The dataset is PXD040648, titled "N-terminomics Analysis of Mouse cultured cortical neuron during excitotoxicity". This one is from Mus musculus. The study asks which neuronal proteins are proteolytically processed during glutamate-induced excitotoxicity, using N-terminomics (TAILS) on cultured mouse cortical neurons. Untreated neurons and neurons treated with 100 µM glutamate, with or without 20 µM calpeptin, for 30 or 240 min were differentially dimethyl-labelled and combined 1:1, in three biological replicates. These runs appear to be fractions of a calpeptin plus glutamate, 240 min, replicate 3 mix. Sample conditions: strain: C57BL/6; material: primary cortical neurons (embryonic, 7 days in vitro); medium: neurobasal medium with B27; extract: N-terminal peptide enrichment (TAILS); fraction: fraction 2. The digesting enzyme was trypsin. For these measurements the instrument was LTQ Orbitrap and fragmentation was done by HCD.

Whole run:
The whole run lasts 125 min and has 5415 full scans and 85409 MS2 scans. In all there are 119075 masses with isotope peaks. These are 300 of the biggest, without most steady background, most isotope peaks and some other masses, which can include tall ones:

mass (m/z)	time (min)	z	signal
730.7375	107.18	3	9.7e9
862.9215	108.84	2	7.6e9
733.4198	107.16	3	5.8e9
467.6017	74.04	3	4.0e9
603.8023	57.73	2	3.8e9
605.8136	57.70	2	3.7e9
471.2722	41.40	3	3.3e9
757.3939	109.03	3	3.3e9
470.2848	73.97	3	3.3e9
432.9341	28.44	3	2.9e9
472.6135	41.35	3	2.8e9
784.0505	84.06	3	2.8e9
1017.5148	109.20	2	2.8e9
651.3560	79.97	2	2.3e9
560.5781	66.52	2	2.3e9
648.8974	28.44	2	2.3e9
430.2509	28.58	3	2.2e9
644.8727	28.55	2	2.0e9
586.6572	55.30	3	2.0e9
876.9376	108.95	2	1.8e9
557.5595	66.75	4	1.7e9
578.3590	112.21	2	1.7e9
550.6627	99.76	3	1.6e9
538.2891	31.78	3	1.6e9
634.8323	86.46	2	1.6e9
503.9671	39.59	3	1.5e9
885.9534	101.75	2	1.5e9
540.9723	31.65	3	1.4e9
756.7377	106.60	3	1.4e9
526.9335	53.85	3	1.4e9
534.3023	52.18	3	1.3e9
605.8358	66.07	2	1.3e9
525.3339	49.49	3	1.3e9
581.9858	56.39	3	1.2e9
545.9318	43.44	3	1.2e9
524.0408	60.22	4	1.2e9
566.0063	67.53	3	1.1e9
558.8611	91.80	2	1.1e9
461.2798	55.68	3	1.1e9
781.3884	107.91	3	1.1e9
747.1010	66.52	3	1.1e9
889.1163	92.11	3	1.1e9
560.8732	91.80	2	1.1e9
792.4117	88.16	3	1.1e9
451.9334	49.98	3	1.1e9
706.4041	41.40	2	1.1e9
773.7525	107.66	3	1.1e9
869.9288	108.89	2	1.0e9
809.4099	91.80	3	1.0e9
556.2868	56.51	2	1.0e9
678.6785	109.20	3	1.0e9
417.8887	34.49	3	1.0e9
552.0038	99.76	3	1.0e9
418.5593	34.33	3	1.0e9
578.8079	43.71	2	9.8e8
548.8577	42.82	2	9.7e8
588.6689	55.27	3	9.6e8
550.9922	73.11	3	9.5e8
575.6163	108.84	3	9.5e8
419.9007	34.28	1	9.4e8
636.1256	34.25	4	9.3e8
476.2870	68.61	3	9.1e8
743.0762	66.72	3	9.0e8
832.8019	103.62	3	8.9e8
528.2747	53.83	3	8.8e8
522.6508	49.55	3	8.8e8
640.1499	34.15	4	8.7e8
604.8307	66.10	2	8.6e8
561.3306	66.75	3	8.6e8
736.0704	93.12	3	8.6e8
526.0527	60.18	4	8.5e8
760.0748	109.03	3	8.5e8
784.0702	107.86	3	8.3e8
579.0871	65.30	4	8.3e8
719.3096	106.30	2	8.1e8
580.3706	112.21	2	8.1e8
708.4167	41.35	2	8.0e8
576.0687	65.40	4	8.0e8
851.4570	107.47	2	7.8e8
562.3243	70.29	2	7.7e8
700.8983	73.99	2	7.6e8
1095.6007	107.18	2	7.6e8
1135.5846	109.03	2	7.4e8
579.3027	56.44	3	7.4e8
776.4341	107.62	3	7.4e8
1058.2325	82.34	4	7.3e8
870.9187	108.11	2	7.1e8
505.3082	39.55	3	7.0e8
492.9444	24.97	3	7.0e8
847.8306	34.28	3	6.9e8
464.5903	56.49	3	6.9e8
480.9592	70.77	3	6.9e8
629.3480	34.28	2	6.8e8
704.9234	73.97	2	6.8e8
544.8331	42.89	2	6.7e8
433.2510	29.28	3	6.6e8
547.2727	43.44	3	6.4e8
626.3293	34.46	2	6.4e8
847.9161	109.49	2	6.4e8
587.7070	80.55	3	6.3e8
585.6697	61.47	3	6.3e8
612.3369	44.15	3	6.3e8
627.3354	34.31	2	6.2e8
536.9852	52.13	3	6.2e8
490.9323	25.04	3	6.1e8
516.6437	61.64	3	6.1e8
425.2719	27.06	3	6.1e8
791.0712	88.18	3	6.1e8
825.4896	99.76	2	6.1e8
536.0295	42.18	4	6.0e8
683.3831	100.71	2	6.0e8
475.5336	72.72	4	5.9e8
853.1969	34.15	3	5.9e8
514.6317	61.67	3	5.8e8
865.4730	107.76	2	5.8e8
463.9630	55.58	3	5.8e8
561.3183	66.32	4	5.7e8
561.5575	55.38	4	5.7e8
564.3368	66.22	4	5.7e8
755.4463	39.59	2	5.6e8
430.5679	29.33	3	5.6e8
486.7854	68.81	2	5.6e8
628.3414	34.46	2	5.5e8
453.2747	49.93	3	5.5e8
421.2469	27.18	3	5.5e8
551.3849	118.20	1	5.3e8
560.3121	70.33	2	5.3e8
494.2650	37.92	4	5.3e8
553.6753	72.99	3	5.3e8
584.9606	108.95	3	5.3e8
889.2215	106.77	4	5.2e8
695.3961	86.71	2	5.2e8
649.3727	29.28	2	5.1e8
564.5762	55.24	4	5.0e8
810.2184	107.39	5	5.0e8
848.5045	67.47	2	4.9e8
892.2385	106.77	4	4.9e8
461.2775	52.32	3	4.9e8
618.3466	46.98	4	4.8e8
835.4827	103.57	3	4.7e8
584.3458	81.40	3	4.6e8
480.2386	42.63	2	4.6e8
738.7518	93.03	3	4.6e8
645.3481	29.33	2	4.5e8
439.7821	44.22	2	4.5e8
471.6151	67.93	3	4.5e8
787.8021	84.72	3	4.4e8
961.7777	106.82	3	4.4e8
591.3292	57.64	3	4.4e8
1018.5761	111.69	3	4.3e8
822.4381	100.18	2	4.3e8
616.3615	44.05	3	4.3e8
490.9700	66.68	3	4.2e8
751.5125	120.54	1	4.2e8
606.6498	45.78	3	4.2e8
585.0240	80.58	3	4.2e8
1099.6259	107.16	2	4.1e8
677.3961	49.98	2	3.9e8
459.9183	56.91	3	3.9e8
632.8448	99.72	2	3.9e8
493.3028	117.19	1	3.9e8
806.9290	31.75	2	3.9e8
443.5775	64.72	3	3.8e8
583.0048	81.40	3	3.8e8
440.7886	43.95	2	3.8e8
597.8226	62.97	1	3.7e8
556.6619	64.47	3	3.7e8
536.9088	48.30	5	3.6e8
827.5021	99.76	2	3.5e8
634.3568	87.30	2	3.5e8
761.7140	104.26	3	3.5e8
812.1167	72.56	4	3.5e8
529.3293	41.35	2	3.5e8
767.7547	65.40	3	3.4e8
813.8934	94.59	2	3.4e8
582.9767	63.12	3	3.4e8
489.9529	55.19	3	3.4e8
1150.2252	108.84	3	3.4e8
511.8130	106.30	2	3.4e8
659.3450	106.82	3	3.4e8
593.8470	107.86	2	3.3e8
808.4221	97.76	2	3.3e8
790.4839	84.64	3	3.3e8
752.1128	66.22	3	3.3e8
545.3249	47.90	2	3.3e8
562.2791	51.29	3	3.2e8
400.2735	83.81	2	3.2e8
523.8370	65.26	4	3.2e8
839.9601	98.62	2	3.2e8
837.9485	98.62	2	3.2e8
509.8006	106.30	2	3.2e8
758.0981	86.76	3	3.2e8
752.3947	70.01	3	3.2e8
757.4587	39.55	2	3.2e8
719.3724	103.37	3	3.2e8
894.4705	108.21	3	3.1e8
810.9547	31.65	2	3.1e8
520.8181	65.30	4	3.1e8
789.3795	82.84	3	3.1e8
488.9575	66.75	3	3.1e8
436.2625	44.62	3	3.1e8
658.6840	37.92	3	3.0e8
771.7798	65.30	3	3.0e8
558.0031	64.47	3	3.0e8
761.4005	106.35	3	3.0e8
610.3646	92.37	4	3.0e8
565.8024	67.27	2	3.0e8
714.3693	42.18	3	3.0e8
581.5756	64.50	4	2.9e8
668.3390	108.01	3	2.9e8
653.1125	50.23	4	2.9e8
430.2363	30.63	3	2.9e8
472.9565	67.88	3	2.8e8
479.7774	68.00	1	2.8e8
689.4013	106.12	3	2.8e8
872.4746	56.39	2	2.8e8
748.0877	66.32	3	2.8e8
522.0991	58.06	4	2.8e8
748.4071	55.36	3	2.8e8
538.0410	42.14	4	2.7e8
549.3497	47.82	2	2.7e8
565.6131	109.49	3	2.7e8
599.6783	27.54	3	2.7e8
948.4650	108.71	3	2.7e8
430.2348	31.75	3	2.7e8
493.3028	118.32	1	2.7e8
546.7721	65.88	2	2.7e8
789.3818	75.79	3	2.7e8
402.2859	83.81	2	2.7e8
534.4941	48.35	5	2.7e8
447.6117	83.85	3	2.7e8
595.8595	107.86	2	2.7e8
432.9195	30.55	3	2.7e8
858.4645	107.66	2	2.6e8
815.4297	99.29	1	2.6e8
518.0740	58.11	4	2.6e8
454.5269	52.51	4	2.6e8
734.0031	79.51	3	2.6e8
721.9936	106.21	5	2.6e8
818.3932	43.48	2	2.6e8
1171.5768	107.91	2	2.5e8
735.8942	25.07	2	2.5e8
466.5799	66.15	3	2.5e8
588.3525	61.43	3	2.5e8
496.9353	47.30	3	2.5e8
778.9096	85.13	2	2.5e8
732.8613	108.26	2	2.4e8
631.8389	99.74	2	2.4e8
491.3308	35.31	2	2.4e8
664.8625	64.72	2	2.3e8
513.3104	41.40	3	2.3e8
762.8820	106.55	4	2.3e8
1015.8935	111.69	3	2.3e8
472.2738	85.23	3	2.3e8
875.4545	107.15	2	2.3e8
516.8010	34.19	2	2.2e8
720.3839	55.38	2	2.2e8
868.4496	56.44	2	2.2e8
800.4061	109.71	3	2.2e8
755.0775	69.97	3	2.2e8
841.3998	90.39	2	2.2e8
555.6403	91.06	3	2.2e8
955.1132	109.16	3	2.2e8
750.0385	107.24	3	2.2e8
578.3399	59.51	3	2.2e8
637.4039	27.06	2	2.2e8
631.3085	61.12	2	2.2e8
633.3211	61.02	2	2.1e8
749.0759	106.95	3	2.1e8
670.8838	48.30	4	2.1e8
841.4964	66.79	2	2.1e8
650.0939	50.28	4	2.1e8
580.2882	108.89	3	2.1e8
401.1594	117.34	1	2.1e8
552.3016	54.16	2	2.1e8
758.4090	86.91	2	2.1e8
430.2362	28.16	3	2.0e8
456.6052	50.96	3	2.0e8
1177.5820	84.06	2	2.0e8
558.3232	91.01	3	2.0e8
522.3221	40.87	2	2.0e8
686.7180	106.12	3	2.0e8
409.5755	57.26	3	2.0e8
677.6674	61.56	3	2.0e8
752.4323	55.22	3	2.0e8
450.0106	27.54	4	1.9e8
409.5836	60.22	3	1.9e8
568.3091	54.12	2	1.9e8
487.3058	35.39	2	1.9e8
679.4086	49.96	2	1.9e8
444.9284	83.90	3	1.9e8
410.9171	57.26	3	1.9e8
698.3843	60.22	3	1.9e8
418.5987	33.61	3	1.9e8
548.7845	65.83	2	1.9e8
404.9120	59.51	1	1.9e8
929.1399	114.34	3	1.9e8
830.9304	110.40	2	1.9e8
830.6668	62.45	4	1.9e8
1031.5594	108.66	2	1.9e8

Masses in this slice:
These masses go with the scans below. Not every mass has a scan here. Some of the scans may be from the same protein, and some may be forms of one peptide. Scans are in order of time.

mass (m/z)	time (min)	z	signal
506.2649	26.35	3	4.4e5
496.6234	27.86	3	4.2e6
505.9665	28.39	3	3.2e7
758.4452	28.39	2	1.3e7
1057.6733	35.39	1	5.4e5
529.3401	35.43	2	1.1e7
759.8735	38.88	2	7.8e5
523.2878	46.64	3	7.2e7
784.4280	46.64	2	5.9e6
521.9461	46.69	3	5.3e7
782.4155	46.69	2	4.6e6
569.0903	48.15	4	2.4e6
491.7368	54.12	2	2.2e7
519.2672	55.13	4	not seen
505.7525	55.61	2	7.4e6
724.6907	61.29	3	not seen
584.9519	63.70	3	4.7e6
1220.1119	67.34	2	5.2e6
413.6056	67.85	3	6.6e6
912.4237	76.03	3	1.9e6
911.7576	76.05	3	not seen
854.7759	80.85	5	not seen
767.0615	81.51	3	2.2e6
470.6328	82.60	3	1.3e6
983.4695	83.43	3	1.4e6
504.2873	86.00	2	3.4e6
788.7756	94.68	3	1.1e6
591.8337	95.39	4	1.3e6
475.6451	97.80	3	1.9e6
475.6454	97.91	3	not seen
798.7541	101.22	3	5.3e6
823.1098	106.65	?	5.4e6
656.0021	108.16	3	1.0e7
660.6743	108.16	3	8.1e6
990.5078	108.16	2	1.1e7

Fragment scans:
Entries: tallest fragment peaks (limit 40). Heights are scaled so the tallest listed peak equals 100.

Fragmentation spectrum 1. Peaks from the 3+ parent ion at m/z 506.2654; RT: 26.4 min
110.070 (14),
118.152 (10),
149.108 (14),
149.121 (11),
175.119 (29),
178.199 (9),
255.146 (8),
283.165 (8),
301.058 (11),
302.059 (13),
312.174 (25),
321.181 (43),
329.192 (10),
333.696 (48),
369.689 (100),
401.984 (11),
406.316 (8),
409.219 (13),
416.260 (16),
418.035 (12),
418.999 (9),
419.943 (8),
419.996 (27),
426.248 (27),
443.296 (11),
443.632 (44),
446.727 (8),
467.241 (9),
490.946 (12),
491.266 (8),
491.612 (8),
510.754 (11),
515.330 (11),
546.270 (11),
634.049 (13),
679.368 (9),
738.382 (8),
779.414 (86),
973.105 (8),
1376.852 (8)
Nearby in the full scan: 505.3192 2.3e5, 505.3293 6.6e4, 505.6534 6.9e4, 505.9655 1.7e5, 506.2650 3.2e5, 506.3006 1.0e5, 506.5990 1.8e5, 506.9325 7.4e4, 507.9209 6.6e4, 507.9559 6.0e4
Peak assignments: -
Best match: unknown

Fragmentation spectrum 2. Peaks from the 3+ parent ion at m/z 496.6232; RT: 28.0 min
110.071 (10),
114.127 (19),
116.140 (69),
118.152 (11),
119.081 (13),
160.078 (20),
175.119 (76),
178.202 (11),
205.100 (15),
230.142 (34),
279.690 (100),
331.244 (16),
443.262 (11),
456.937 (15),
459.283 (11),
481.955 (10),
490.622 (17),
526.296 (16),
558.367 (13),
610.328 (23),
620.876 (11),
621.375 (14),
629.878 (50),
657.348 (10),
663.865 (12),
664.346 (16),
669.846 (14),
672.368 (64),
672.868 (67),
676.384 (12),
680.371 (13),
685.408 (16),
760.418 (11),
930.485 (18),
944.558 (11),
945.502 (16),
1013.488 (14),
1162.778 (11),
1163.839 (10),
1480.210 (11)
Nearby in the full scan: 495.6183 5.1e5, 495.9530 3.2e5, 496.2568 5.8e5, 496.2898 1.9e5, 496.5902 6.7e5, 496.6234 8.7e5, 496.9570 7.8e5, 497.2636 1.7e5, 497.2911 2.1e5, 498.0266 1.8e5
Peak assignments: 175.119 [y1], 279.690 [y5++], 443.262 [internal QGTK(me2)], 490.622 [prec-H2O+++], 526.296 [b5-H2O], 558.367 [y5], 620.876 [y12-H2O++], 621.375 [y12-NH3++], 629.878 [y12++], 760.418 [y7], 930.485 [b9], 944.558 [y9]
Best match: TQGTK(me2)IASDGLK(me2)GR
Confidence: low, 40%
Lower-ranked matches: other, low, 60%

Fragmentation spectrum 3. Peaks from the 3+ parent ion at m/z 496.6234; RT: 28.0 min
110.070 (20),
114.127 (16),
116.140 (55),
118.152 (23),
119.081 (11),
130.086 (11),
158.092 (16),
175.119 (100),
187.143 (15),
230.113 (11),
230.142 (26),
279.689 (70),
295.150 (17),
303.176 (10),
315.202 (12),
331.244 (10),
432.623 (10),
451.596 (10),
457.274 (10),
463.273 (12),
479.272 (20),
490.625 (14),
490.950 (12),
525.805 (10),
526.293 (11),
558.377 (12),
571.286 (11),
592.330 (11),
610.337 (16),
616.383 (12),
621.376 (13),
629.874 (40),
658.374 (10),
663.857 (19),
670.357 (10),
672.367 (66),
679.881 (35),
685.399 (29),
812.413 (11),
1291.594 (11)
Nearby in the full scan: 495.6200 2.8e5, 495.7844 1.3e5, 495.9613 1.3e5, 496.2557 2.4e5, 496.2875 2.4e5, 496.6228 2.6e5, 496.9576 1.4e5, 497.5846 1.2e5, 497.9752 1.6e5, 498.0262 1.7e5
Peak assignments: -
Best match: no confident match

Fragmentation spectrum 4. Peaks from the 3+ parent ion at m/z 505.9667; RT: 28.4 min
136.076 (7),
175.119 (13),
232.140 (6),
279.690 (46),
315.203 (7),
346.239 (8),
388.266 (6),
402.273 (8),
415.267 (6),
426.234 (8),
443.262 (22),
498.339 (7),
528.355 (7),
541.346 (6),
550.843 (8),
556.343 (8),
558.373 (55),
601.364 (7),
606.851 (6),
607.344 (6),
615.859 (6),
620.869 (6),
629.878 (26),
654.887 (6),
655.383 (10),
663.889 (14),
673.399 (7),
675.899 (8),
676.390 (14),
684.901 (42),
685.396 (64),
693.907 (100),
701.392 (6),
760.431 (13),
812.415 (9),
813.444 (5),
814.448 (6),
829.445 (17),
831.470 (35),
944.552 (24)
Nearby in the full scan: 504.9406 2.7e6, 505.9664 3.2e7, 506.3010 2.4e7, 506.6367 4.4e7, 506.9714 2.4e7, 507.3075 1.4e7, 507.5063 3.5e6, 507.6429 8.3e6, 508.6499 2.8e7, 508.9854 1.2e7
Peak assignments: 175.119 [y1], 232.140 [y2], 279.690 [y5++], 315.203 [internal GTK(me2)], 388.266 [y3], 443.262 [internal QGTK(me2)], 541.346 [y5-NH3], 550.843 [y10++], 558.373 [y5], 601.364 [y11++], 620.869 [y12-H2O++], 629.878 [y12++], 655.383 [y6-H2O], 673.399 [y6], 684.901 [y13-H2O++], 685.396 [y13-NH3++], 693.907 [y13++], 760.431 [y7], 814.448 [y8-NH3], 831.470 [y8], 944.552 [y9]
Best match: (me2)-TQGTK(me2)IASDGLK(me2)GR
Confidence: high, 90%

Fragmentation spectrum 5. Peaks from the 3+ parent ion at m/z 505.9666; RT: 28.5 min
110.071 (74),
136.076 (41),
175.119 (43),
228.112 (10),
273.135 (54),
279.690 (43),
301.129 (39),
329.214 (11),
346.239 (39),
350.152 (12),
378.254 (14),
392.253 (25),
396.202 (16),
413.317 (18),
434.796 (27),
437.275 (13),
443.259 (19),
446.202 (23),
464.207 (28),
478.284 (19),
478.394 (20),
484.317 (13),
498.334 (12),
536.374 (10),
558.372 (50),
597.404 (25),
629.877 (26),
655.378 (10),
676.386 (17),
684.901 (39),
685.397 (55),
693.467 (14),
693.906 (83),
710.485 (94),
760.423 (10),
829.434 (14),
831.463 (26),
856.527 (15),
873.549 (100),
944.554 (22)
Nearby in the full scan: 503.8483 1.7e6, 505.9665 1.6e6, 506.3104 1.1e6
Same precursor as scan 4 and at about the same time. The peaks in common include scan 4's y1, y5, y5++, y8, y9, y12++ and y13++.
Peak assignments: 175.119 [y1], 279.690 [y5++], 443.259 [internal QGTK(me2)], 558.372 [y5], 629.877 [y12++], 684.901 [y13-H2O++], 685.397 [y13-NH3++], 693.906 [y13++], 831.463 [y8], 944.554 [y9]
Best match: (me2)-TQGTK(me2)IASDGLK(me2)GR
Confidence: high, 90%

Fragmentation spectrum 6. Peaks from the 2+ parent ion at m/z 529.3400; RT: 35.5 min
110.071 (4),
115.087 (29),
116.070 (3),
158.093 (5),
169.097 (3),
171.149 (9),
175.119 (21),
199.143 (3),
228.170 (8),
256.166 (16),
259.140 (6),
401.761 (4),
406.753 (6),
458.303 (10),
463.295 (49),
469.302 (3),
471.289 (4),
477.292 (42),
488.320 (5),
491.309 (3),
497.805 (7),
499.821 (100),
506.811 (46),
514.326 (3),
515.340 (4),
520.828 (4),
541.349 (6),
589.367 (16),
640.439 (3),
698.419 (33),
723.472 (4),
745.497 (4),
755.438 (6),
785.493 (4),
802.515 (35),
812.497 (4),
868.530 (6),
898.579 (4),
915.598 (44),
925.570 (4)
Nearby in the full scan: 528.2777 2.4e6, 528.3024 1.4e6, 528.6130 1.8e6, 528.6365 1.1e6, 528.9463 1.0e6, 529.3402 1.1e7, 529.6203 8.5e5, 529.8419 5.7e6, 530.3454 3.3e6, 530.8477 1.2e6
Peak assignments: 115.087 [a1], 158.093 [y1-NH3], 175.119 [y1], 228.170 [a2], 256.166 [b2], 259.140 [y2-NH3], 401.761 [y7++], 458.303 [y8++], 471.289 [y4-NH3], 488.320 [y4], 520.828 [prec-NH3++], 589.367 [y5], 745.497 [y6], 785.493 [y7-NH3], 802.515 [y7], 898.579 [y8-NH3], 915.598 [y8]
Best match: (me2)-NIGK(me2)TLVTR
Confidence: high, 90%

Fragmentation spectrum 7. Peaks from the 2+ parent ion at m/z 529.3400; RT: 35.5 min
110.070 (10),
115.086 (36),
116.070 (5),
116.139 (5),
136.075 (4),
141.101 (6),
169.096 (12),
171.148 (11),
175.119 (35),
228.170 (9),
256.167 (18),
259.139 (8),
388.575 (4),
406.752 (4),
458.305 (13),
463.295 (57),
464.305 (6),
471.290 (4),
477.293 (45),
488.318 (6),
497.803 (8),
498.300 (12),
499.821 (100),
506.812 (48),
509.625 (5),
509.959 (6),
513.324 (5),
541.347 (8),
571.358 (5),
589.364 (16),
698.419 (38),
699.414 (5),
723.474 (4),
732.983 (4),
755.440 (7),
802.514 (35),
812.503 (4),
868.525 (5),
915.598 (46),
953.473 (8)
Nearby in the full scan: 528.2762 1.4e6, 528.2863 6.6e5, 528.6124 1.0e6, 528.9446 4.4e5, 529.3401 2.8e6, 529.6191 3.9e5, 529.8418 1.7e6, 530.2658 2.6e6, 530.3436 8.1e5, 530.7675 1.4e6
Same precursor as scan 6 and at about the same time. The peaks in common include that scan's b2, y1, y4, y5, y7, y8 and y8++.
Peak assignments: 115.086 [a1], 175.119 [y1], 228.170 [a2], 256.167 [b2], 259.139 [y2-NH3], 458.305 [y8++], 471.290 [y4-NH3], 488.318 [y4], 571.358 [y5-H2O], 589.364 [y5], 802.514 [y7], 915.598 [y8]
Best match: (me2)-NIGK(me2)TLVTR
Confidence: high, 90%

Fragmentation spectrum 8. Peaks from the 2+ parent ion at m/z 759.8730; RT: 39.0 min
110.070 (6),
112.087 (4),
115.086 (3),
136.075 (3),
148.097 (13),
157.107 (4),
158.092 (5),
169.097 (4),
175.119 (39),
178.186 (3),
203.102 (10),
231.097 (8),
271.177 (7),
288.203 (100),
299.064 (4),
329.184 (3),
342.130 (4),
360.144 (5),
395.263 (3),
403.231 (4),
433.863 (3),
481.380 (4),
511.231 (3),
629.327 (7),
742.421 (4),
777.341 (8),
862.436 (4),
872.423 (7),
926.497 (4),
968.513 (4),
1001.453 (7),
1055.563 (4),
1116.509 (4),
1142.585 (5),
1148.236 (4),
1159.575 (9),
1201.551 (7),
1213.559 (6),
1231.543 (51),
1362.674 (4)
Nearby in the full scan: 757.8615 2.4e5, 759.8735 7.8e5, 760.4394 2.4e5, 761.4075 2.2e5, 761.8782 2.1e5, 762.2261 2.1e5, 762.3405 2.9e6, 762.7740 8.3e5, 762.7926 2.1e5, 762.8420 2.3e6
Peak assignments: 112.087 [R-NH3 immonium], 157.107 [y1-H2O], 158.092 [y1-NH3], 175.119 [y1], 203.102 [a2], 231.097 [b2], 271.177 [y2-NH3], 288.203 [y2], 342.130 [b3-H2O], 360.144 [b3], 403.231 [y3], 629.327 [y5], 742.421 [y6], 777.341 [b7], 872.423 [b8-H2O], 968.513 [y8-NH3], 1055.563 [y9-NH3], 1116.509 [b10], 1142.585 [y10-NH3], 1231.543 [b11]
Best match: SE(me)ESSSRLPEDIR
Confidence: high, 85%
Lower-ranked matches: other, very low, 15%

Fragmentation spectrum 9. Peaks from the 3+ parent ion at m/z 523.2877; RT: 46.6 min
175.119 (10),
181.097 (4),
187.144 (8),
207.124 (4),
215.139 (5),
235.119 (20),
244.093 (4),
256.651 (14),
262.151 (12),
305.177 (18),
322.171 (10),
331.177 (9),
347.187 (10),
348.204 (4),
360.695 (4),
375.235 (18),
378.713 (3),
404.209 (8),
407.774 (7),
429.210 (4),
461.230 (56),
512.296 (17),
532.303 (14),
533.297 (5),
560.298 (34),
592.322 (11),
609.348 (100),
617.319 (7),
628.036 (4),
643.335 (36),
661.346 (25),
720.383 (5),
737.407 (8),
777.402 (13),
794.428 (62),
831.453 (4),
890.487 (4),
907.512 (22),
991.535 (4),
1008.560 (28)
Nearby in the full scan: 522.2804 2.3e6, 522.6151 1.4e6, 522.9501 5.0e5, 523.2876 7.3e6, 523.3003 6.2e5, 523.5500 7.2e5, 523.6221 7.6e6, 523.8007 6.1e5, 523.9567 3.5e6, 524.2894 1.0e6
Peak assignments: 175.119 [y1], 187.144 [internal TL-CO], 207.124 [internal PH-CO], 215.139 [internal TL], 235.119 [internal PH], 244.093 [internal GGE], 256.651 [y4++], 262.151 [y2], 305.177 [y5++], 347.187 [b4], 348.204 [internal PHL], 360.695 [y6-NH3++], 375.235 [y3], 404.209 [b5], 461.230 [b6], 512.296 [y4], 532.303 [a7], 560.298 [b7], 592.322 [y5-NH3], 609.348 [y5], 643.335 [b8-H2O], 661.346 [b8], 720.383 [y6-NH3], 737.407 [y6], 777.402 [y7-NH3], 794.428 [y7], 831.453 [b10], 890.487 [y8-NH3], 907.512 [y8], 991.535 [y9-NH3], 1008.560 [y9]
Best match: (me2+4)-AGGEGGVTLGQPHLSR
Confidence: high, 90%

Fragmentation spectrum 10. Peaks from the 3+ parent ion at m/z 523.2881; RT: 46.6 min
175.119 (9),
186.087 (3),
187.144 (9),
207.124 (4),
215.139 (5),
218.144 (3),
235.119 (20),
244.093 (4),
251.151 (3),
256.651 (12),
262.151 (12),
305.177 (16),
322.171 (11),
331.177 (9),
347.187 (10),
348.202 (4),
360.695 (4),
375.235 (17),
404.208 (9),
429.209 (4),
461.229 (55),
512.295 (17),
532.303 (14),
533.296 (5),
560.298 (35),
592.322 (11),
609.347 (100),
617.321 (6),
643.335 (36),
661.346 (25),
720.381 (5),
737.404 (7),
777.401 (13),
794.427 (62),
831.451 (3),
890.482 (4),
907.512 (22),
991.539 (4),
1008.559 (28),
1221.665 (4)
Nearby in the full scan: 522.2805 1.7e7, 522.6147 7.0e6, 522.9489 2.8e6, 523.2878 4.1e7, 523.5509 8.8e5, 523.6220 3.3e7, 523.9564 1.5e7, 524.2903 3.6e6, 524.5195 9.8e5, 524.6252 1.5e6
Same precursor as scan 9 and at about the same time. Shared peaks include that scan's y4, y4++, y5, y5++, y6, y7, y8 and y9.
Peak assignments: 175.119 [y1], 186.087 [internal GQ], 187.144 [internal TL-CO], 207.124 [internal PH-CO], 215.139 [internal TL], 218.144 [b3], 235.119 [internal PH], 244.093 [internal GGE], 251.151 [internal HL], 256.651 [y4++], 262.151 [y2], 305.177 [y5++], 347.187 [b4], 348.202 [internal PHL], 360.695 [y6-NH3++], 375.235 [y3], 404.208 [b5], 461.229 [b6], 512.295 [y4], 532.303 [a7], 560.298 [b7], 592.322 [y5-NH3], 609.347 [y5], 643.335 [b8-H2O], 661.346 [b8], 720.381 [y6-NH3], 737.404 [y6], 777.401 [y7-NH3], 794.427 [y7], 831.451 [b10], 890.482 [y8-NH3], 907.512 [y8], 991.539 [y9-NH3], 1008.559 [y9], 1221.665 [y12]
Best match: (me2+4)-AGGEGGVTLGQPHLSR
Confidence: high, 90%

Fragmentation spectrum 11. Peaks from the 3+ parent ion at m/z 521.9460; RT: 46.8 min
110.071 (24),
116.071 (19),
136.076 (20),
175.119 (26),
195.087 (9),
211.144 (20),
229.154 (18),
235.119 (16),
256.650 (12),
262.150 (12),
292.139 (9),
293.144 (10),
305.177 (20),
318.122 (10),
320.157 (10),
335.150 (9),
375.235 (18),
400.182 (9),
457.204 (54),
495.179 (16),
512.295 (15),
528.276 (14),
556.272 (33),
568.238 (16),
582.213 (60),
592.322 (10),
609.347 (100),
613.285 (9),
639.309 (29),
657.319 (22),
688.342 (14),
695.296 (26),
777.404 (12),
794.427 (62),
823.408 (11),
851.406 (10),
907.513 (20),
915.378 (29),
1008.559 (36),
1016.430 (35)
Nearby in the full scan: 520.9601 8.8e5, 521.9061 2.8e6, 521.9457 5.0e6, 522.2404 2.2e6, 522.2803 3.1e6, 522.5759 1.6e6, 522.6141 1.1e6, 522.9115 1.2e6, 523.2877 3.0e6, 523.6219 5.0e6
Against scan 9, this peptide measures about 4.03 Da lighter. Shared peaks include that scan's y3, y4, y4++, y5, y5++, y7, y8 and y9. Moved by the same mass: that scan's b5 to 400.182, b6 to 457.204, b7 to 556.272, b8 to 657.319.
Peak assignments: 110.071 [H immonium], 175.119 [y1], 235.119 [internal PH], 256.650 [y4++], 262.150 [y2], 305.177 [y5++], 375.235 [y3], 400.182 [b5], 457.204 [b6], 512.295 [y4], 528.276 [a7], 556.272 [b7], 592.322 [y5-NH3], 609.347 [y5], 639.309 [b8-H2O], 657.319 [b8], 777.404 [y7-NH3], 794.427 [y7], 907.513 [y8], 1008.559 [y9]
Best match: (me2)-AGGEGGVTLGQPHLSR
Confidence: high, 90%

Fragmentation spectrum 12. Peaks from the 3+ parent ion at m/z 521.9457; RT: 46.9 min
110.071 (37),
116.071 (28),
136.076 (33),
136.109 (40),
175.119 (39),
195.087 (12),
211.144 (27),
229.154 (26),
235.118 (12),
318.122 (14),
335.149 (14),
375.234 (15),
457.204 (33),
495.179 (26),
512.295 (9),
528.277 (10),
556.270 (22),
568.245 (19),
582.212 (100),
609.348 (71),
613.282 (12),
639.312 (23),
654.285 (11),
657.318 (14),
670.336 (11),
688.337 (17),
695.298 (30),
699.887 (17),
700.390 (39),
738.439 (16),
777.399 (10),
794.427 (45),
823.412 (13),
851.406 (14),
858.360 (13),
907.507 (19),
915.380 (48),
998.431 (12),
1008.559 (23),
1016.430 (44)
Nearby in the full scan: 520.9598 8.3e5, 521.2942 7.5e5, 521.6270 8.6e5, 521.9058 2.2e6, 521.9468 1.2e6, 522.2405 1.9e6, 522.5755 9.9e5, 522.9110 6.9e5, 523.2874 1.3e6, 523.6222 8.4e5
The same precursor as scan 11 and at about the same time. The peaks in common include scan 11's b8, y1, y3, y4, y5, y7, y8 and y9.
Peak assignments: 110.071 [H immonium], 175.119 [y1], 375.234 [y3], 457.204 [b6], 512.295 [y4], 528.277 [a7], 556.270 [b7], 609.348 [y5], 639.312 [b8-H2O], 657.318 [b8], 777.399 [y7-NH3], 794.427 [y7], 907.507 [y8], 1008.559 [y9]
Best match: (me2)-AGGEGGVTLGQPHLSR
Confidence: high, 90%

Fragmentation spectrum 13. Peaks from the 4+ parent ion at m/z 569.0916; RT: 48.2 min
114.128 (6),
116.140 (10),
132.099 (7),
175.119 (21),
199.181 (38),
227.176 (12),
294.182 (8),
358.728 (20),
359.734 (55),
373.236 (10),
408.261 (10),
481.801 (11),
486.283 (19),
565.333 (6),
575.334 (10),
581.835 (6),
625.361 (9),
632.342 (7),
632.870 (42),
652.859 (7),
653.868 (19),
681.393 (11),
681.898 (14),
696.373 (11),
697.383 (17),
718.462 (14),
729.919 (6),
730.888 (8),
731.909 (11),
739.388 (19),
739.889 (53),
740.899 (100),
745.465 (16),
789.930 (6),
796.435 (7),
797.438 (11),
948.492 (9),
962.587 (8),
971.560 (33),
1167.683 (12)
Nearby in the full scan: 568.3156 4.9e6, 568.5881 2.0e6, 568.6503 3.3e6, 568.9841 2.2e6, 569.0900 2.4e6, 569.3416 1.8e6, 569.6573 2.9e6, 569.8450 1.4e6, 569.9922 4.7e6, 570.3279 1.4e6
Peak assignments: -
Best match: none found

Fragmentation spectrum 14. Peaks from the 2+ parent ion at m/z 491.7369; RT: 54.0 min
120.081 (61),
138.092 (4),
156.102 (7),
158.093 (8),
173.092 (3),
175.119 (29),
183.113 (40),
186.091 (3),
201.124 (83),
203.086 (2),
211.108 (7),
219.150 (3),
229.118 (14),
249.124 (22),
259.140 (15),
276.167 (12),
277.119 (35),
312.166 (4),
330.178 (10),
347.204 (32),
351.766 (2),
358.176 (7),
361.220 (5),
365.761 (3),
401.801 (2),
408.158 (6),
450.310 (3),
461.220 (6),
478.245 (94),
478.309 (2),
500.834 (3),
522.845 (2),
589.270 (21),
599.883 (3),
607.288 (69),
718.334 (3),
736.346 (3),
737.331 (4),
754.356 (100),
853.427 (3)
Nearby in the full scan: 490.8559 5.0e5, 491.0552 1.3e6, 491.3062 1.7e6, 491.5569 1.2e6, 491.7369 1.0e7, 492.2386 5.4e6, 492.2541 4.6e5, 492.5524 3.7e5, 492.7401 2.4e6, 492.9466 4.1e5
Peak assignments: 120.081 [F immonium], 158.093 [y1-NH3], 173.092 [internal AT], 175.119 [y1], 201.124 [a2], 203.086 [internal MA], 211.108 [b2-H2O], 229.118 [b2], 249.124 [internal FE-CO], 259.140 [y2-NH3], 276.167 [y2], 277.119 [internal FE], 330.178 [y3-NH3], 347.204 [y3], 358.176 [b3-H2O], 408.158 [internal FEM], 461.220 [y4-NH3], 478.245 [y4], 607.288 [y5], 736.346 [y6-H2O], 737.331 [y6-NH3], 754.356 [y6], 853.427 [y7]
Best match: EVFEMATR
Confidence: very high, 99%

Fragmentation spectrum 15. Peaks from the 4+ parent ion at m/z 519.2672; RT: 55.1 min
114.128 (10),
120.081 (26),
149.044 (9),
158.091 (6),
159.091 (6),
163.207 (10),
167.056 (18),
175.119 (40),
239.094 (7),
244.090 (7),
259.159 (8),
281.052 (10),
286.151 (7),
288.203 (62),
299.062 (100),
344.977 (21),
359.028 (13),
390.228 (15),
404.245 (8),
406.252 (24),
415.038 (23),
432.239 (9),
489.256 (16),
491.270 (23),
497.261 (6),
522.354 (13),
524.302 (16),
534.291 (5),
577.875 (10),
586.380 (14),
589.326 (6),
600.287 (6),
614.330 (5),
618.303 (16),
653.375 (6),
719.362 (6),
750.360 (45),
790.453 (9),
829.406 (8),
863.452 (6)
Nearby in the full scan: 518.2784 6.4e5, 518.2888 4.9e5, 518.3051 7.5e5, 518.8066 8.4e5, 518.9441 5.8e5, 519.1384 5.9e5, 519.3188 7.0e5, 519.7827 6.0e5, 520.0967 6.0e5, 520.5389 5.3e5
Peak assignments: 114.128 [a1], 120.081 [F immonium], 158.091 [y1-NH3], 175.119 [y1], 589.326 [y10++], 719.362 [y12++], 750.360 [b7-H2O], 829.406 [y14++]
Best match: (me2)-IGAFGYMEC(cam)SAK(me2)TK(me2)DGVR
Confidence: very low, 30%
Lower-ranked matches: other, moderate, 70%

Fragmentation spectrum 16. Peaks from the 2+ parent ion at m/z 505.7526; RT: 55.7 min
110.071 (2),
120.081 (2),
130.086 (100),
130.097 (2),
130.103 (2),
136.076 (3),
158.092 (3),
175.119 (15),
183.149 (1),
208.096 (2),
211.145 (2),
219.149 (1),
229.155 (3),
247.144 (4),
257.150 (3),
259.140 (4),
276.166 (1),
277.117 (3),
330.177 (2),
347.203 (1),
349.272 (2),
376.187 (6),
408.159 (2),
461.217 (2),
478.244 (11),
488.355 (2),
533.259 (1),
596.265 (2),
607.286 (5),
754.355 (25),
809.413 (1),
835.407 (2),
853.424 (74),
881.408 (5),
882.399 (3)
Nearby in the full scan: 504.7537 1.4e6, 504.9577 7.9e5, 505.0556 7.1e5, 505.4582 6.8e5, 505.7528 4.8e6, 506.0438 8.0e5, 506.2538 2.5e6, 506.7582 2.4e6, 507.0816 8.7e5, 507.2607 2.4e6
Relative to scan 14, this peptide measures about 28.03 Da heavier. Shared peaks include that scan's y1, y2, y3, y4, y5, y6 and y7. Moved by the same mass: that scan's b2 to 257.150.
Peak assignments: 120.081 [F immonium], 130.086 [a1], 158.092 [y1-NH3], 175.119 [y1], 219.149 [internal VF-CO], 229.155 [a2], 247.144 [internal VF], 257.150 [b2], 259.140 [y2-NH3], 276.166 [y2], 277.117 [internal FE], 330.177 [y3-NH3], 347.203 [y3], 376.187 [internal VFE], 408.159 [internal FEM], 461.217 [y4-NH3], 478.244 [y4], 533.259 [b4], 607.286 [y5], 754.355 [y6], 835.407 [y7-H2O], 853.424 [y7]
Best match: (me2)-EVFEMATR
Confidence: high, 90%

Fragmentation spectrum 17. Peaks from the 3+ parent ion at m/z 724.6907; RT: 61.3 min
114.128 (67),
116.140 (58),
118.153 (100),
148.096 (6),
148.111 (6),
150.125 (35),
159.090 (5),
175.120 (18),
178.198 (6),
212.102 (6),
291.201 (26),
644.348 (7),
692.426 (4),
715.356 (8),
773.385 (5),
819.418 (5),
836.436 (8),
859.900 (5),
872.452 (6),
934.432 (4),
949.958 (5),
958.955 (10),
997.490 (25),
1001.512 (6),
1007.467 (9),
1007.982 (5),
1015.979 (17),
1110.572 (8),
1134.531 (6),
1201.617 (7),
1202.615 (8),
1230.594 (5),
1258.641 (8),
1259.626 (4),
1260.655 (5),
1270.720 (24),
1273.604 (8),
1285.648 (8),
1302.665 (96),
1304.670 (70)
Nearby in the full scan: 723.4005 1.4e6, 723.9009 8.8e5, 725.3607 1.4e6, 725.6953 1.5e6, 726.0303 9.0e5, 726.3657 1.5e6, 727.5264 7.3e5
Peak assignments: 114.128 [a1], 159.090 [W immonium], 175.120 [y1], 819.418 [y7-NH3], 836.436 [y7], 859.900 [y14++], 934.432 [y8-NH3], 949.958 [y16-H2O++], 958.955 [y16++], 1007.467 [y17-NH3++], 1015.979 [y17++], 1273.604 [y11-NH3]
Best match: (me2)-LNPTWNQPNQDTEAGFRR
Confidence: low, 40%
Lower-ranked matches: other, low, 60%

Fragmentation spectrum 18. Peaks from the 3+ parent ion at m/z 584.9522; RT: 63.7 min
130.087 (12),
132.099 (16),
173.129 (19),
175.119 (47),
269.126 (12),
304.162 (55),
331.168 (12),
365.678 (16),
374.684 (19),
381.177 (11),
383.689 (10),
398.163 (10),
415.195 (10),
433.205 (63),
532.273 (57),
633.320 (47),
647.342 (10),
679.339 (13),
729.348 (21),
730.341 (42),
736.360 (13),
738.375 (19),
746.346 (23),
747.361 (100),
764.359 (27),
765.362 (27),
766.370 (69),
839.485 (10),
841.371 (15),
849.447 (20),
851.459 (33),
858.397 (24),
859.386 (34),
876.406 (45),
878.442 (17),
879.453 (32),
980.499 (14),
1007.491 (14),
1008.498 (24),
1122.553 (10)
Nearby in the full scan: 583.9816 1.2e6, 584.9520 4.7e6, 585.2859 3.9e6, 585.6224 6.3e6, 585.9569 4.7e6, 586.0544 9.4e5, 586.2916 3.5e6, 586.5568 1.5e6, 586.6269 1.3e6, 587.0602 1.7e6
Peak assignments: 130.087 [a1], 175.119 [y1], 304.162 [y2], 415.195 [y3-H2O], 433.205 [y3], 532.273 [y4], 633.320 [y5], 729.348 [y6-H2O], 730.341 [y6-NH3], 736.360 [a6], 746.346 [b6-H2O], 747.361 [y6], 764.359 [b6], 858.397 [y7-H2O], 859.386 [y7-NH3], 876.406 [y7]
Best match: (me2)-ERDFTSLENTVEER
Confidence: high, 90%

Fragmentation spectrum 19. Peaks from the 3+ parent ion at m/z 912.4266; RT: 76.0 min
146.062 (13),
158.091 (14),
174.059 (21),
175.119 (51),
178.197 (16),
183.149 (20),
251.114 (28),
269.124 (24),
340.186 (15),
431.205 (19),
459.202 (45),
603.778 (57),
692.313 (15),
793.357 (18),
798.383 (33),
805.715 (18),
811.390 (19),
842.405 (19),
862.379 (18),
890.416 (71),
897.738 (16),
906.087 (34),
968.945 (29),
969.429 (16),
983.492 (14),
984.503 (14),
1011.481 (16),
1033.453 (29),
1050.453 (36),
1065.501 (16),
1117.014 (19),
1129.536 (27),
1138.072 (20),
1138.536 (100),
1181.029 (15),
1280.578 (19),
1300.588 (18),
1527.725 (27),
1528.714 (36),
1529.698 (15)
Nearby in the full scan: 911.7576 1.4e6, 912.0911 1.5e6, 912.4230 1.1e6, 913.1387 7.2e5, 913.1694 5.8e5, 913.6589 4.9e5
Peak assignments: 158.091 [y1-NH3], 175.119 [y1], 340.186 [internal PLE], 603.778 [y10++], 692.313 [y6], 793.357 [y7], 890.416 [y8], 1050.453 [y9], 1129.536 [y20-NH3++], 1280.578 [y22++], 1529.698 [b13]
Best match: (me2)-M(ox)ERPLENVSSNLDRC(cam)PTSMQGNR
Confidence: low, 40%
Lower-ranked matches: other, low, 60%

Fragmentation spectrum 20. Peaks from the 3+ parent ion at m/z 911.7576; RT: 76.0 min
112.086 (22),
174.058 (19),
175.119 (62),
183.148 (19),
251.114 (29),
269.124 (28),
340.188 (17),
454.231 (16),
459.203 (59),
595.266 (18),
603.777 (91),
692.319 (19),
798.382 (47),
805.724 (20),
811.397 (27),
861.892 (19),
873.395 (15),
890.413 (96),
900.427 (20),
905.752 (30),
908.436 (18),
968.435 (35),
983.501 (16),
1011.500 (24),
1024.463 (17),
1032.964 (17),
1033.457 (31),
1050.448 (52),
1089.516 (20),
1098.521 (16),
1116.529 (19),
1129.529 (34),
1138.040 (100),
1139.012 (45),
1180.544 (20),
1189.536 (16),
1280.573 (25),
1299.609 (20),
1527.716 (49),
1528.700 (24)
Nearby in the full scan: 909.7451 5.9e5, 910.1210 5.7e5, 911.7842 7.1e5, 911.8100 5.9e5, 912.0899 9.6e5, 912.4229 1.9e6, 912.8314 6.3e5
Peak assignments: 112.086 [R-NH3 immonium], 174.058 [b1], 175.119 [y1], 340.188 [internal PLE], 454.231 [internal PLEN], 459.203 [b3], 595.266 [y10-NH3++], 603.777 [y10++], 692.319 [y6], 798.382 [b6], 861.892 [y15++], 873.395 [y8-NH3], 890.413 [y8], 905.752 [prec-H2O+++], 968.435 [y17++], 983.501 [a8], 1011.500 [b8], 1024.463 [y18-NH3++], 1032.964 [y18++], 1033.457 [y18++ isotope], 1050.448 [y9], 1089.516 [y19++], 1098.521 [b9], 1129.529 [y20-NH3++], 1138.040 [y20++], 1189.536 [y10-NH3], 1299.609 [b11], 1527.716 [b13]
Best match: (ac)-MERPLENVSSNLDRC(cam)PTSMQGNR
Confidence: very high, 99%

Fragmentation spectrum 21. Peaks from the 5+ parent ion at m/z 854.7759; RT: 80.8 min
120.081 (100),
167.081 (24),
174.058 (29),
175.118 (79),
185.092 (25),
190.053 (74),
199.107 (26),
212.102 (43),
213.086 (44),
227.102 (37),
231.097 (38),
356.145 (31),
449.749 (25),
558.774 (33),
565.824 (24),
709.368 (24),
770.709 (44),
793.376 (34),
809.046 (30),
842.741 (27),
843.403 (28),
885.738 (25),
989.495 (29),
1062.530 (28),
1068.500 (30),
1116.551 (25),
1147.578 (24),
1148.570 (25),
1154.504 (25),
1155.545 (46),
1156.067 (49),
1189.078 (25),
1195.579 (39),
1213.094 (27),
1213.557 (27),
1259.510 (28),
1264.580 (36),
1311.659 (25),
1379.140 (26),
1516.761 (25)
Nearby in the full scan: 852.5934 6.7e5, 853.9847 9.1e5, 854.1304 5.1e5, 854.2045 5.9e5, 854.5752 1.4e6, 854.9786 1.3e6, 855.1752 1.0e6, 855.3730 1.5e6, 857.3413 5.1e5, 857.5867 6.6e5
Peak assignments: -
Best match: unknown

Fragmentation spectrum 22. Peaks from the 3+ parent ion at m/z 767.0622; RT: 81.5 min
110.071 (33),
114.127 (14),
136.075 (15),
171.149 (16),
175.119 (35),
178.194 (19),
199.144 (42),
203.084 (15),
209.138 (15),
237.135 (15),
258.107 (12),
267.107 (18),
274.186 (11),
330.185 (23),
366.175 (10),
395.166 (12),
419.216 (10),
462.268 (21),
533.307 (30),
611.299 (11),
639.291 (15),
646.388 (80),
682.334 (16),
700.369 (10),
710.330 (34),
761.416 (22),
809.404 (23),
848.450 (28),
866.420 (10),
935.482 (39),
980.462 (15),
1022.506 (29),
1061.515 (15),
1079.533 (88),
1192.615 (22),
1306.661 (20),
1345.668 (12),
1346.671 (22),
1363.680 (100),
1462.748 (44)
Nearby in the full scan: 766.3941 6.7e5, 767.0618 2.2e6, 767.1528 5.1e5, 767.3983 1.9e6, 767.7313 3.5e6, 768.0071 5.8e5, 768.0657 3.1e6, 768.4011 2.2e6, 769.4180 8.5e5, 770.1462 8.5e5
Peak assignments: -
Best match: none found

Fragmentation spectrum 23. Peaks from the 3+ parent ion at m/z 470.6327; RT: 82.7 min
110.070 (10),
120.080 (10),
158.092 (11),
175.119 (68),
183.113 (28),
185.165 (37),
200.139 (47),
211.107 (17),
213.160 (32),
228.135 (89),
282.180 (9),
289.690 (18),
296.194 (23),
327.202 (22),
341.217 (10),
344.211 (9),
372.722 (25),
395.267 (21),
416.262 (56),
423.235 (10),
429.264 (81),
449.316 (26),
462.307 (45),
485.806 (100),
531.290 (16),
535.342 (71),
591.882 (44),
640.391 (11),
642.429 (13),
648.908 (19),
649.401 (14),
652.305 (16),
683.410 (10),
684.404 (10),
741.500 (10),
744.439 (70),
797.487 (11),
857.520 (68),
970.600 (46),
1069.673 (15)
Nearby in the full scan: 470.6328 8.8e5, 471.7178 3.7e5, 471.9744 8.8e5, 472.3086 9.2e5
Peak assignments: 158.092 [y1-NH3], 175.119 [y1], 185.165 [internal LV-CO], 200.139 [a2], 211.107 [b2-NH3], 213.160 [internal LV], 228.135 [b2], 327.202 [internal NLV], 341.217 [b3], 344.211 [y6++], 372.722 [y7++], 416.262 [y4], 429.264 [y8++], 485.806 [y9++], 531.290 [y5], 535.342 [y10++], 591.882 [y11++], 640.391 [y12-NH3++], 648.908 [y12++], 744.439 [y7], 857.520 [y8], 970.600 [y9], 1069.673 [y10]
Best match: INLVILGK(me2)DGLAR
Confidence: high, 90%

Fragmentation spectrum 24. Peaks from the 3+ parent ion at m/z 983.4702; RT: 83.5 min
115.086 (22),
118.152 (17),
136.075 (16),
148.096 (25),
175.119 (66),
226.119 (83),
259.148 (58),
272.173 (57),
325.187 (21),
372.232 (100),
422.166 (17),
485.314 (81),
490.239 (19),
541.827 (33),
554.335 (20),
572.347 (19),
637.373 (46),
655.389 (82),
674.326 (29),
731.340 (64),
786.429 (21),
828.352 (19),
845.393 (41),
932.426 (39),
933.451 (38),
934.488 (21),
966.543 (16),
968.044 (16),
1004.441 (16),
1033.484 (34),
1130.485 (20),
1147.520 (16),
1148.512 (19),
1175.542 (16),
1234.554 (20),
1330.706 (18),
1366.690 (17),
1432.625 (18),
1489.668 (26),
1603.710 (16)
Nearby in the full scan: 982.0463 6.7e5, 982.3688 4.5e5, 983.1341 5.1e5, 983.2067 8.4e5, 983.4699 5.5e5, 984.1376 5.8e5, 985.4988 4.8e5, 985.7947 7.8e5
Peak assignments: 175.119 [y1], 325.187 [internal PQV], 490.239 [y4], 674.326 [y6], 731.340 [y7], 828.352 [y8-NH3], 845.393 [y8], 932.426 [y9], 934.488 [b8], 1033.484 [y10], 1130.485 [y11-NH3], 1147.520 [y11], 1234.554 [y12], 1432.625 [y14], 1489.668 [y15], 1603.710 [y16]
Best match: KMIISTMEPQVSNGPTSNTSNGPSSNNR
Confidence: high, 90%

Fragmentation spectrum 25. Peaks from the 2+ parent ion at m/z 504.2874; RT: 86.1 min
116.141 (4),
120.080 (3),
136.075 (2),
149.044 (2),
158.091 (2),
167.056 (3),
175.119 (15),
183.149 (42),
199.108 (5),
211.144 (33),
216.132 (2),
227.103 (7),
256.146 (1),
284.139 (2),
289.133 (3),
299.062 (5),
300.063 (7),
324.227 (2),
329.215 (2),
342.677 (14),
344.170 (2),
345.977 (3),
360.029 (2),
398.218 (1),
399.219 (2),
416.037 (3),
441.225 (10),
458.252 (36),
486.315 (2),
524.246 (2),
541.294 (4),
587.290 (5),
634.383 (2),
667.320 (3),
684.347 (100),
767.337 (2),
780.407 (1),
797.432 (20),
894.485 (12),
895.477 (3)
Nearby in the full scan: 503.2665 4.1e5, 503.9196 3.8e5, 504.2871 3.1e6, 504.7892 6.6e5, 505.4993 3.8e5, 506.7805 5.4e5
Peak assignments: 158.091 [y1-NH3], 175.119 [y1], 183.149 [a2], 199.108 [internal PE-CO], 211.144 [b2], 227.103 [internal PE], 256.146 [internal PW-CO], 284.139 [internal PW], 324.227 [b3], 342.677 [y5++], 344.170 [y2-NH3], 399.219 [y6++], 441.225 [y3-NH3], 458.252 [y3], 587.290 [y4], 667.320 [y5-NH3], 684.347 [y5], 780.407 [y6-NH3], 797.432 [y6], 894.485 [y7]
Best match: LPLPEPWR
Confidence: very high, 99%

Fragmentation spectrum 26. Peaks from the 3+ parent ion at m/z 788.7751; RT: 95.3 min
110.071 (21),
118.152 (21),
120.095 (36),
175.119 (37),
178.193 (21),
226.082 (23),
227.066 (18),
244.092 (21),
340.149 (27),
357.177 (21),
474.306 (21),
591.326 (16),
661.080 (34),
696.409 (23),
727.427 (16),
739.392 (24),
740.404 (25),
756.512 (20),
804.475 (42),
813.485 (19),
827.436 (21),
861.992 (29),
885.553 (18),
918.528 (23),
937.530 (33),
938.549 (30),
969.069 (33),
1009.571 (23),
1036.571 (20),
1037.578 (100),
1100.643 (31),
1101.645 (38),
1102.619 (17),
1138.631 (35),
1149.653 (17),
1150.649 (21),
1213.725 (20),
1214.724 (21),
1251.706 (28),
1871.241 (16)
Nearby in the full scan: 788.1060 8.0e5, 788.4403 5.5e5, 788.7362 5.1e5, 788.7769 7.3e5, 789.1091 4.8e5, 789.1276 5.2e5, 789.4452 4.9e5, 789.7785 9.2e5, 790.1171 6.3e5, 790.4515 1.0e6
Peak assignments: 110.071 [H immonium], 175.119 [y1], 226.082 [b2-H2O], 227.066 [b2-NH3], 244.092 [b2], 340.149 [b3-NH3], 357.177 [b3], 474.306 [y4], 740.404 [y6], 804.475 [y14++], 827.436 [y7], 861.992 [y15++], 918.528 [y16++], 969.069 [y17++], 1037.578 [y9], 1138.631 [y10], 1251.706 [y11]
Best match: QDLATLDVTK(me2)LTPLSHEVISR
Confidence: high, 85%
Lower-ranked matches: other, very low, 15%

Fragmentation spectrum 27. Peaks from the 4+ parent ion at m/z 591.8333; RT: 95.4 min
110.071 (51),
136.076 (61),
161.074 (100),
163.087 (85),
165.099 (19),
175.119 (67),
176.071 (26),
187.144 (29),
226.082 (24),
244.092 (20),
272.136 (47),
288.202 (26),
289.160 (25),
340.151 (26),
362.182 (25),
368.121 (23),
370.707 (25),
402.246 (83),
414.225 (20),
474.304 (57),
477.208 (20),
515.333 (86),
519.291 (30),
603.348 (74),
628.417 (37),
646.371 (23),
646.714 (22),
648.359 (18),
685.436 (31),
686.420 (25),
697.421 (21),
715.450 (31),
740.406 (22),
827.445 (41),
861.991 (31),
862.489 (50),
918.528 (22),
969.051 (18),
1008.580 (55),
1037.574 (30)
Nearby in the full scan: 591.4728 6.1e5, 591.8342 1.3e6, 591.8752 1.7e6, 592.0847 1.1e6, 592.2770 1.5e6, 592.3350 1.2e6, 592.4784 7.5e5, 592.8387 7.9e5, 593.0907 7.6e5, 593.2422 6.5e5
Peak assignments: -
Best match: no peptide assigned

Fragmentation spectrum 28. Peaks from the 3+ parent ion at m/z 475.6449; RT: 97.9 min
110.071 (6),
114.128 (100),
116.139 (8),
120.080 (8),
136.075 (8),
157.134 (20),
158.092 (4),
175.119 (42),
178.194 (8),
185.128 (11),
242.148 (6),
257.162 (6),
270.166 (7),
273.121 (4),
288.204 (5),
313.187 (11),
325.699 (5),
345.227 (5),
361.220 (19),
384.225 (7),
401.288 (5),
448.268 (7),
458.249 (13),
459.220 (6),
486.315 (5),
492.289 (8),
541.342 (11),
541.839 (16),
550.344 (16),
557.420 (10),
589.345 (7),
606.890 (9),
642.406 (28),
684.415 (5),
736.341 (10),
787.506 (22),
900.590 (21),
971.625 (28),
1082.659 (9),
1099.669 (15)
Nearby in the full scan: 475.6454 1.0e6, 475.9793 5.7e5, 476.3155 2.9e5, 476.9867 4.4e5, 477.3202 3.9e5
Peak assignments: 114.128 [a1], 157.134 [internal AL-CO], 158.092 [y1-NH3], 175.119 [y1], 185.128 [internal AL], 242.148 [internal LQ], 288.204 [y2], 313.187 [internal ALQ], 384.225 [internal ALQA], 401.288 [y3], 486.315 [y8++], 541.342 [y9-H2O++], 541.839 [y9-NH3++], 550.344 [y9++], 557.420 [y4], 606.890 [y10++], 642.406 [y11++], 787.506 [y6], 900.590 [y7], 971.625 [y8], 1082.659 [y9-NH3]
Best match: (me2)-LALQALTEK(me2)LLR
Confidence: high, 90%

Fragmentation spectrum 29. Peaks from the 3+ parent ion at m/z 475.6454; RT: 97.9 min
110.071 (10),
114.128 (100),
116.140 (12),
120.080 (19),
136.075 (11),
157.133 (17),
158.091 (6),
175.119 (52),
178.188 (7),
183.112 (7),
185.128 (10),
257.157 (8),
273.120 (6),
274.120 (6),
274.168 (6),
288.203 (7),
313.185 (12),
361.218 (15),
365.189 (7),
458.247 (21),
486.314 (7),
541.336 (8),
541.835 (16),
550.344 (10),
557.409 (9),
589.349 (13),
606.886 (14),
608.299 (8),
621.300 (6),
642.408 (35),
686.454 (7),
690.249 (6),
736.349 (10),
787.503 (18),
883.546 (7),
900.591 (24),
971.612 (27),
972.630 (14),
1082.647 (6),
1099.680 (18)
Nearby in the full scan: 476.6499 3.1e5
The same precursor as scan 28 and at about the same time. Recurring here: scan 28's y4, y6, y7, y8, y8++, y9++, y10++ and y11++.
Peak assignments: 114.128 [a1], 157.133 [internal AL-CO], 158.091 [y1-NH3], 175.119 [y1], 185.128 [internal AL], 288.203 [y2], 313.185 [internal ALQ], 486.314 [y8++], 541.336 [y9-H2O++], 541.835 [y9-NH3++], 550.344 [y9++], 557.409 [y4], 606.886 [y10++], 642.408 [y11++], 686.454 [y5], 787.503 [y6], 883.546 [y7-NH3], 900.591 [y7], 971.612 [y8], 1082.647 [y9-NH3], 1099.680 [y9]
Best match: (me2)-LALQALTEK(me2)LLR
Confidence: high, 90%

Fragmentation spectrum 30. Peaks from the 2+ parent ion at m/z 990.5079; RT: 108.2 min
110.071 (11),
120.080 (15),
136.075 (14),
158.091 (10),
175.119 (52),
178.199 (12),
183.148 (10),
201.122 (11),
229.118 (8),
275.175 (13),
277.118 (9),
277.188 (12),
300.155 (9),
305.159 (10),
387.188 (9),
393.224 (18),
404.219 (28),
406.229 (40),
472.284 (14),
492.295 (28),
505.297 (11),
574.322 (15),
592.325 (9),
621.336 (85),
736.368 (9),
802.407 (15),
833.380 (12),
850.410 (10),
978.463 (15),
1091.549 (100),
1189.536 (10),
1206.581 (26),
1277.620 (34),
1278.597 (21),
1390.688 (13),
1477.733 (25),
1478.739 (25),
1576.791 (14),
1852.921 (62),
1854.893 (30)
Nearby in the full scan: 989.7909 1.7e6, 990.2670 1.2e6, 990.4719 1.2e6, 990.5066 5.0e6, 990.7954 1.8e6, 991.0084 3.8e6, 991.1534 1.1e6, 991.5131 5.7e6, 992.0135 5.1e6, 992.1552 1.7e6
Peak assignments: 120.080 [F immonium], 158.091 [y1-NH3], 175.119 [y1], 201.122 [internal SL], 229.118 [internal EV], 275.175 [b2], 277.118 [internal FE], 300.155 [internal LAD], 305.159 [y2-NH3], 387.188 [internal SLAD], 393.224 [y3], 404.219 [b3], 492.295 [y4], 621.336 [y5], 736.368 [y6], 833.380 [y7-NH3], 850.410 [y7], 978.463 [y8], 1091.549 [y9], 1189.536 [y10-NH3], 1206.581 [y10], 1277.620 [y11], 1390.688 [y12], 1477.733 [y13], 1478.739 [y13 isotope], 1576.791 [y14], 1852.921 [y16]
Best match: (me2)-VFEVSLADLQNDEVAFR
Confidence: high, 90%

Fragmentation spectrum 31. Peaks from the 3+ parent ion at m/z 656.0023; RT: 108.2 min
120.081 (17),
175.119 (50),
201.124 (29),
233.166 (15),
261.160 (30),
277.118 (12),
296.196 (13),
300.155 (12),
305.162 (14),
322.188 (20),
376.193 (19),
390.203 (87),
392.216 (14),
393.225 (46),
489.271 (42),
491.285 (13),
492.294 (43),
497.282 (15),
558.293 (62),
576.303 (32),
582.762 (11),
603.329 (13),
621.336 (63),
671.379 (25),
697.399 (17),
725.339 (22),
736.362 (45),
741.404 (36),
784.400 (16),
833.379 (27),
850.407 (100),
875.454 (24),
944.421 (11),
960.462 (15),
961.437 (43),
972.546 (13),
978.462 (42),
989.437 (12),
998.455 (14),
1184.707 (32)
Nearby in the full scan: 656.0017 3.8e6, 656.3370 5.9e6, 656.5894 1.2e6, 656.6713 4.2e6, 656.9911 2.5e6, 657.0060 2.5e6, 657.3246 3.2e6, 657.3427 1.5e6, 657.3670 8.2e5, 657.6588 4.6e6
Peak assignments: 120.081 [F immonium], 175.119 [y1], 201.124 [internal SL], 300.155 [internal LAD], 305.162 [y2-NH3], 322.188 [y2], 390.203 [b3], 393.225 [y3], 489.271 [b4], 492.294 [y4], 558.293 [b5-H2O], 576.303 [b5], 603.329 [y5-H2O], 621.336 [y5], 671.379 [b6-H2O], 736.362 [y6], 833.379 [y7-NH3], 850.407 [y7], 875.454 [b8], 960.462 [y8-H2O], 961.437 [y8-NH3], 978.462 [y8]
Best match: VFE(me)VSLADLQNDEVAFR
Confidence: very low, 35%
Lower-ranked matches: other, moderate, 65%

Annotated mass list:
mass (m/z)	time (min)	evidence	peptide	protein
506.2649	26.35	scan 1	unassigned	-
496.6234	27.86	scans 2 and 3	TQGTK(me2)IASDGLK(me2)GR (only a guess)	Rps3a, if the peptide is right
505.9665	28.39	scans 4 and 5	(me2)-TQGTK(me2)IASDGLK(me2)GR	Rps3a
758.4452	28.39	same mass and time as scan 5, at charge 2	(me2)-TQGTK(me2)IASDGLK(me2)GR	Rps3a
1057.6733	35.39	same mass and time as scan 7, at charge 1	(me2)-NIGK(me2)TLVTR	Rps3a
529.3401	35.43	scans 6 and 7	(me2)-NIGK(me2)TLVTR	Rps3a
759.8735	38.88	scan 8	SE(me)ESSSRLPEDIR	Ckap4
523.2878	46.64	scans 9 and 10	(me2+4)-AGGEGGVTLGQPHLSR	Eif2s3x
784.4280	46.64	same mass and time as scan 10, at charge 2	(me2+4)-AGGEGGVTLGQPHLSR	Eif2s3x
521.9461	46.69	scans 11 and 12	(me2)-AGGEGGVTLGQPHLSR	Eif2s3x
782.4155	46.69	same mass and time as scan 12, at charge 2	(me2)-AGGEGGVTLGQPHLSR	Eif2s3x
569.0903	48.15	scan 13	unassigned	-
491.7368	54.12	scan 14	EVFEMATR	Rhoa (or a close relative)
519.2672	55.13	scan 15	(me2)-IGAFGYMEC(cam)SAK(me2)TK(me2)DGVR (only a guess)	Rhoa, if the peptide is right
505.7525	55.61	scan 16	(me2)-EVFEMATR	Rhoa (or a close relative)
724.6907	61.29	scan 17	(me2)-LNPTWNQPNQDTEAGFRR (only a guess)	Myg1, if the peptide is right
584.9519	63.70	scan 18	(me2)-ERDFTSLENTVEER	Ckap4
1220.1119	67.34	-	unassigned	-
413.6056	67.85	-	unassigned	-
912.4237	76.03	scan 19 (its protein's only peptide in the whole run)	(me2)-M(ox)ERPLENVSSNLDRC(cam)PTSMQGNR (only a guess)	Nol8, if the peptide is right (rests on one peptide)
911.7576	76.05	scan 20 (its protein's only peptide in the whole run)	(ac)-MERPLENVSSNLDRC(cam)PTSMQGNR	Nol8 (rests on one peptide)
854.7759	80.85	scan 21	unassigned	-
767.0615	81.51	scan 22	unassigned	-
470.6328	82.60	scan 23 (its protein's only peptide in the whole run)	INLVILGK(me2)DGLAR	Arhgap35 (rests on one peptide)
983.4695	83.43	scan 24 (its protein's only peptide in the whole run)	KMIISTMEPQVSNGPTSNTSNGPSSNNR	Elavl4 (rests on one peptide)
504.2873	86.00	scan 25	LPLPEPWR	Myg1
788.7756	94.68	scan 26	QDLATLDVTK(me2)LTPLSHEVISR	Eif2s3x
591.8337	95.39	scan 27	unassigned	-
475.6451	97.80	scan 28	(me2)-LALQALTEK(me2)LLR	Ckap4
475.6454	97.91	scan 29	(me2)-LALQALTEK(me2)LLR	Ckap4
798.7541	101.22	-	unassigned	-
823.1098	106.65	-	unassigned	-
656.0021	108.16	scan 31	VFE(me)VSLADLQNDEVAFR (only a guess)	Rps3a, if the peptide is right
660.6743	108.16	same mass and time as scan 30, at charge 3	(me2)-VFEVSLADLQNDEVAFR	Rps3a
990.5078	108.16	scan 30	(me2)-VFEVSLADLQNDEVAFR	Rps3a

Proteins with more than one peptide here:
- Scans 4, 5, 6, 7 and 30: 3 peptides of Small ribosomal subunit protein eS1 (Rps3a, P97351). These scans cover residues 43-82 of its 264 residues. Scans 2 and 31 may belong here too.
- Scans 8, 18, 28 and 29: 3 peptides of Cytoskeleton-associated protein 4 (Ckap4, Q8BMK4). These scans cover residues 206-219 and 327-351 of its 575 residues.
- Scans 9, 10, 11, 12 and 26: 2 peptides of Eukaryotic translation initiation factor 2 subunit 3, X-linked (Eif2s3x, Q9Z0N1). These scans cover residues 2-38 of its 472 residues.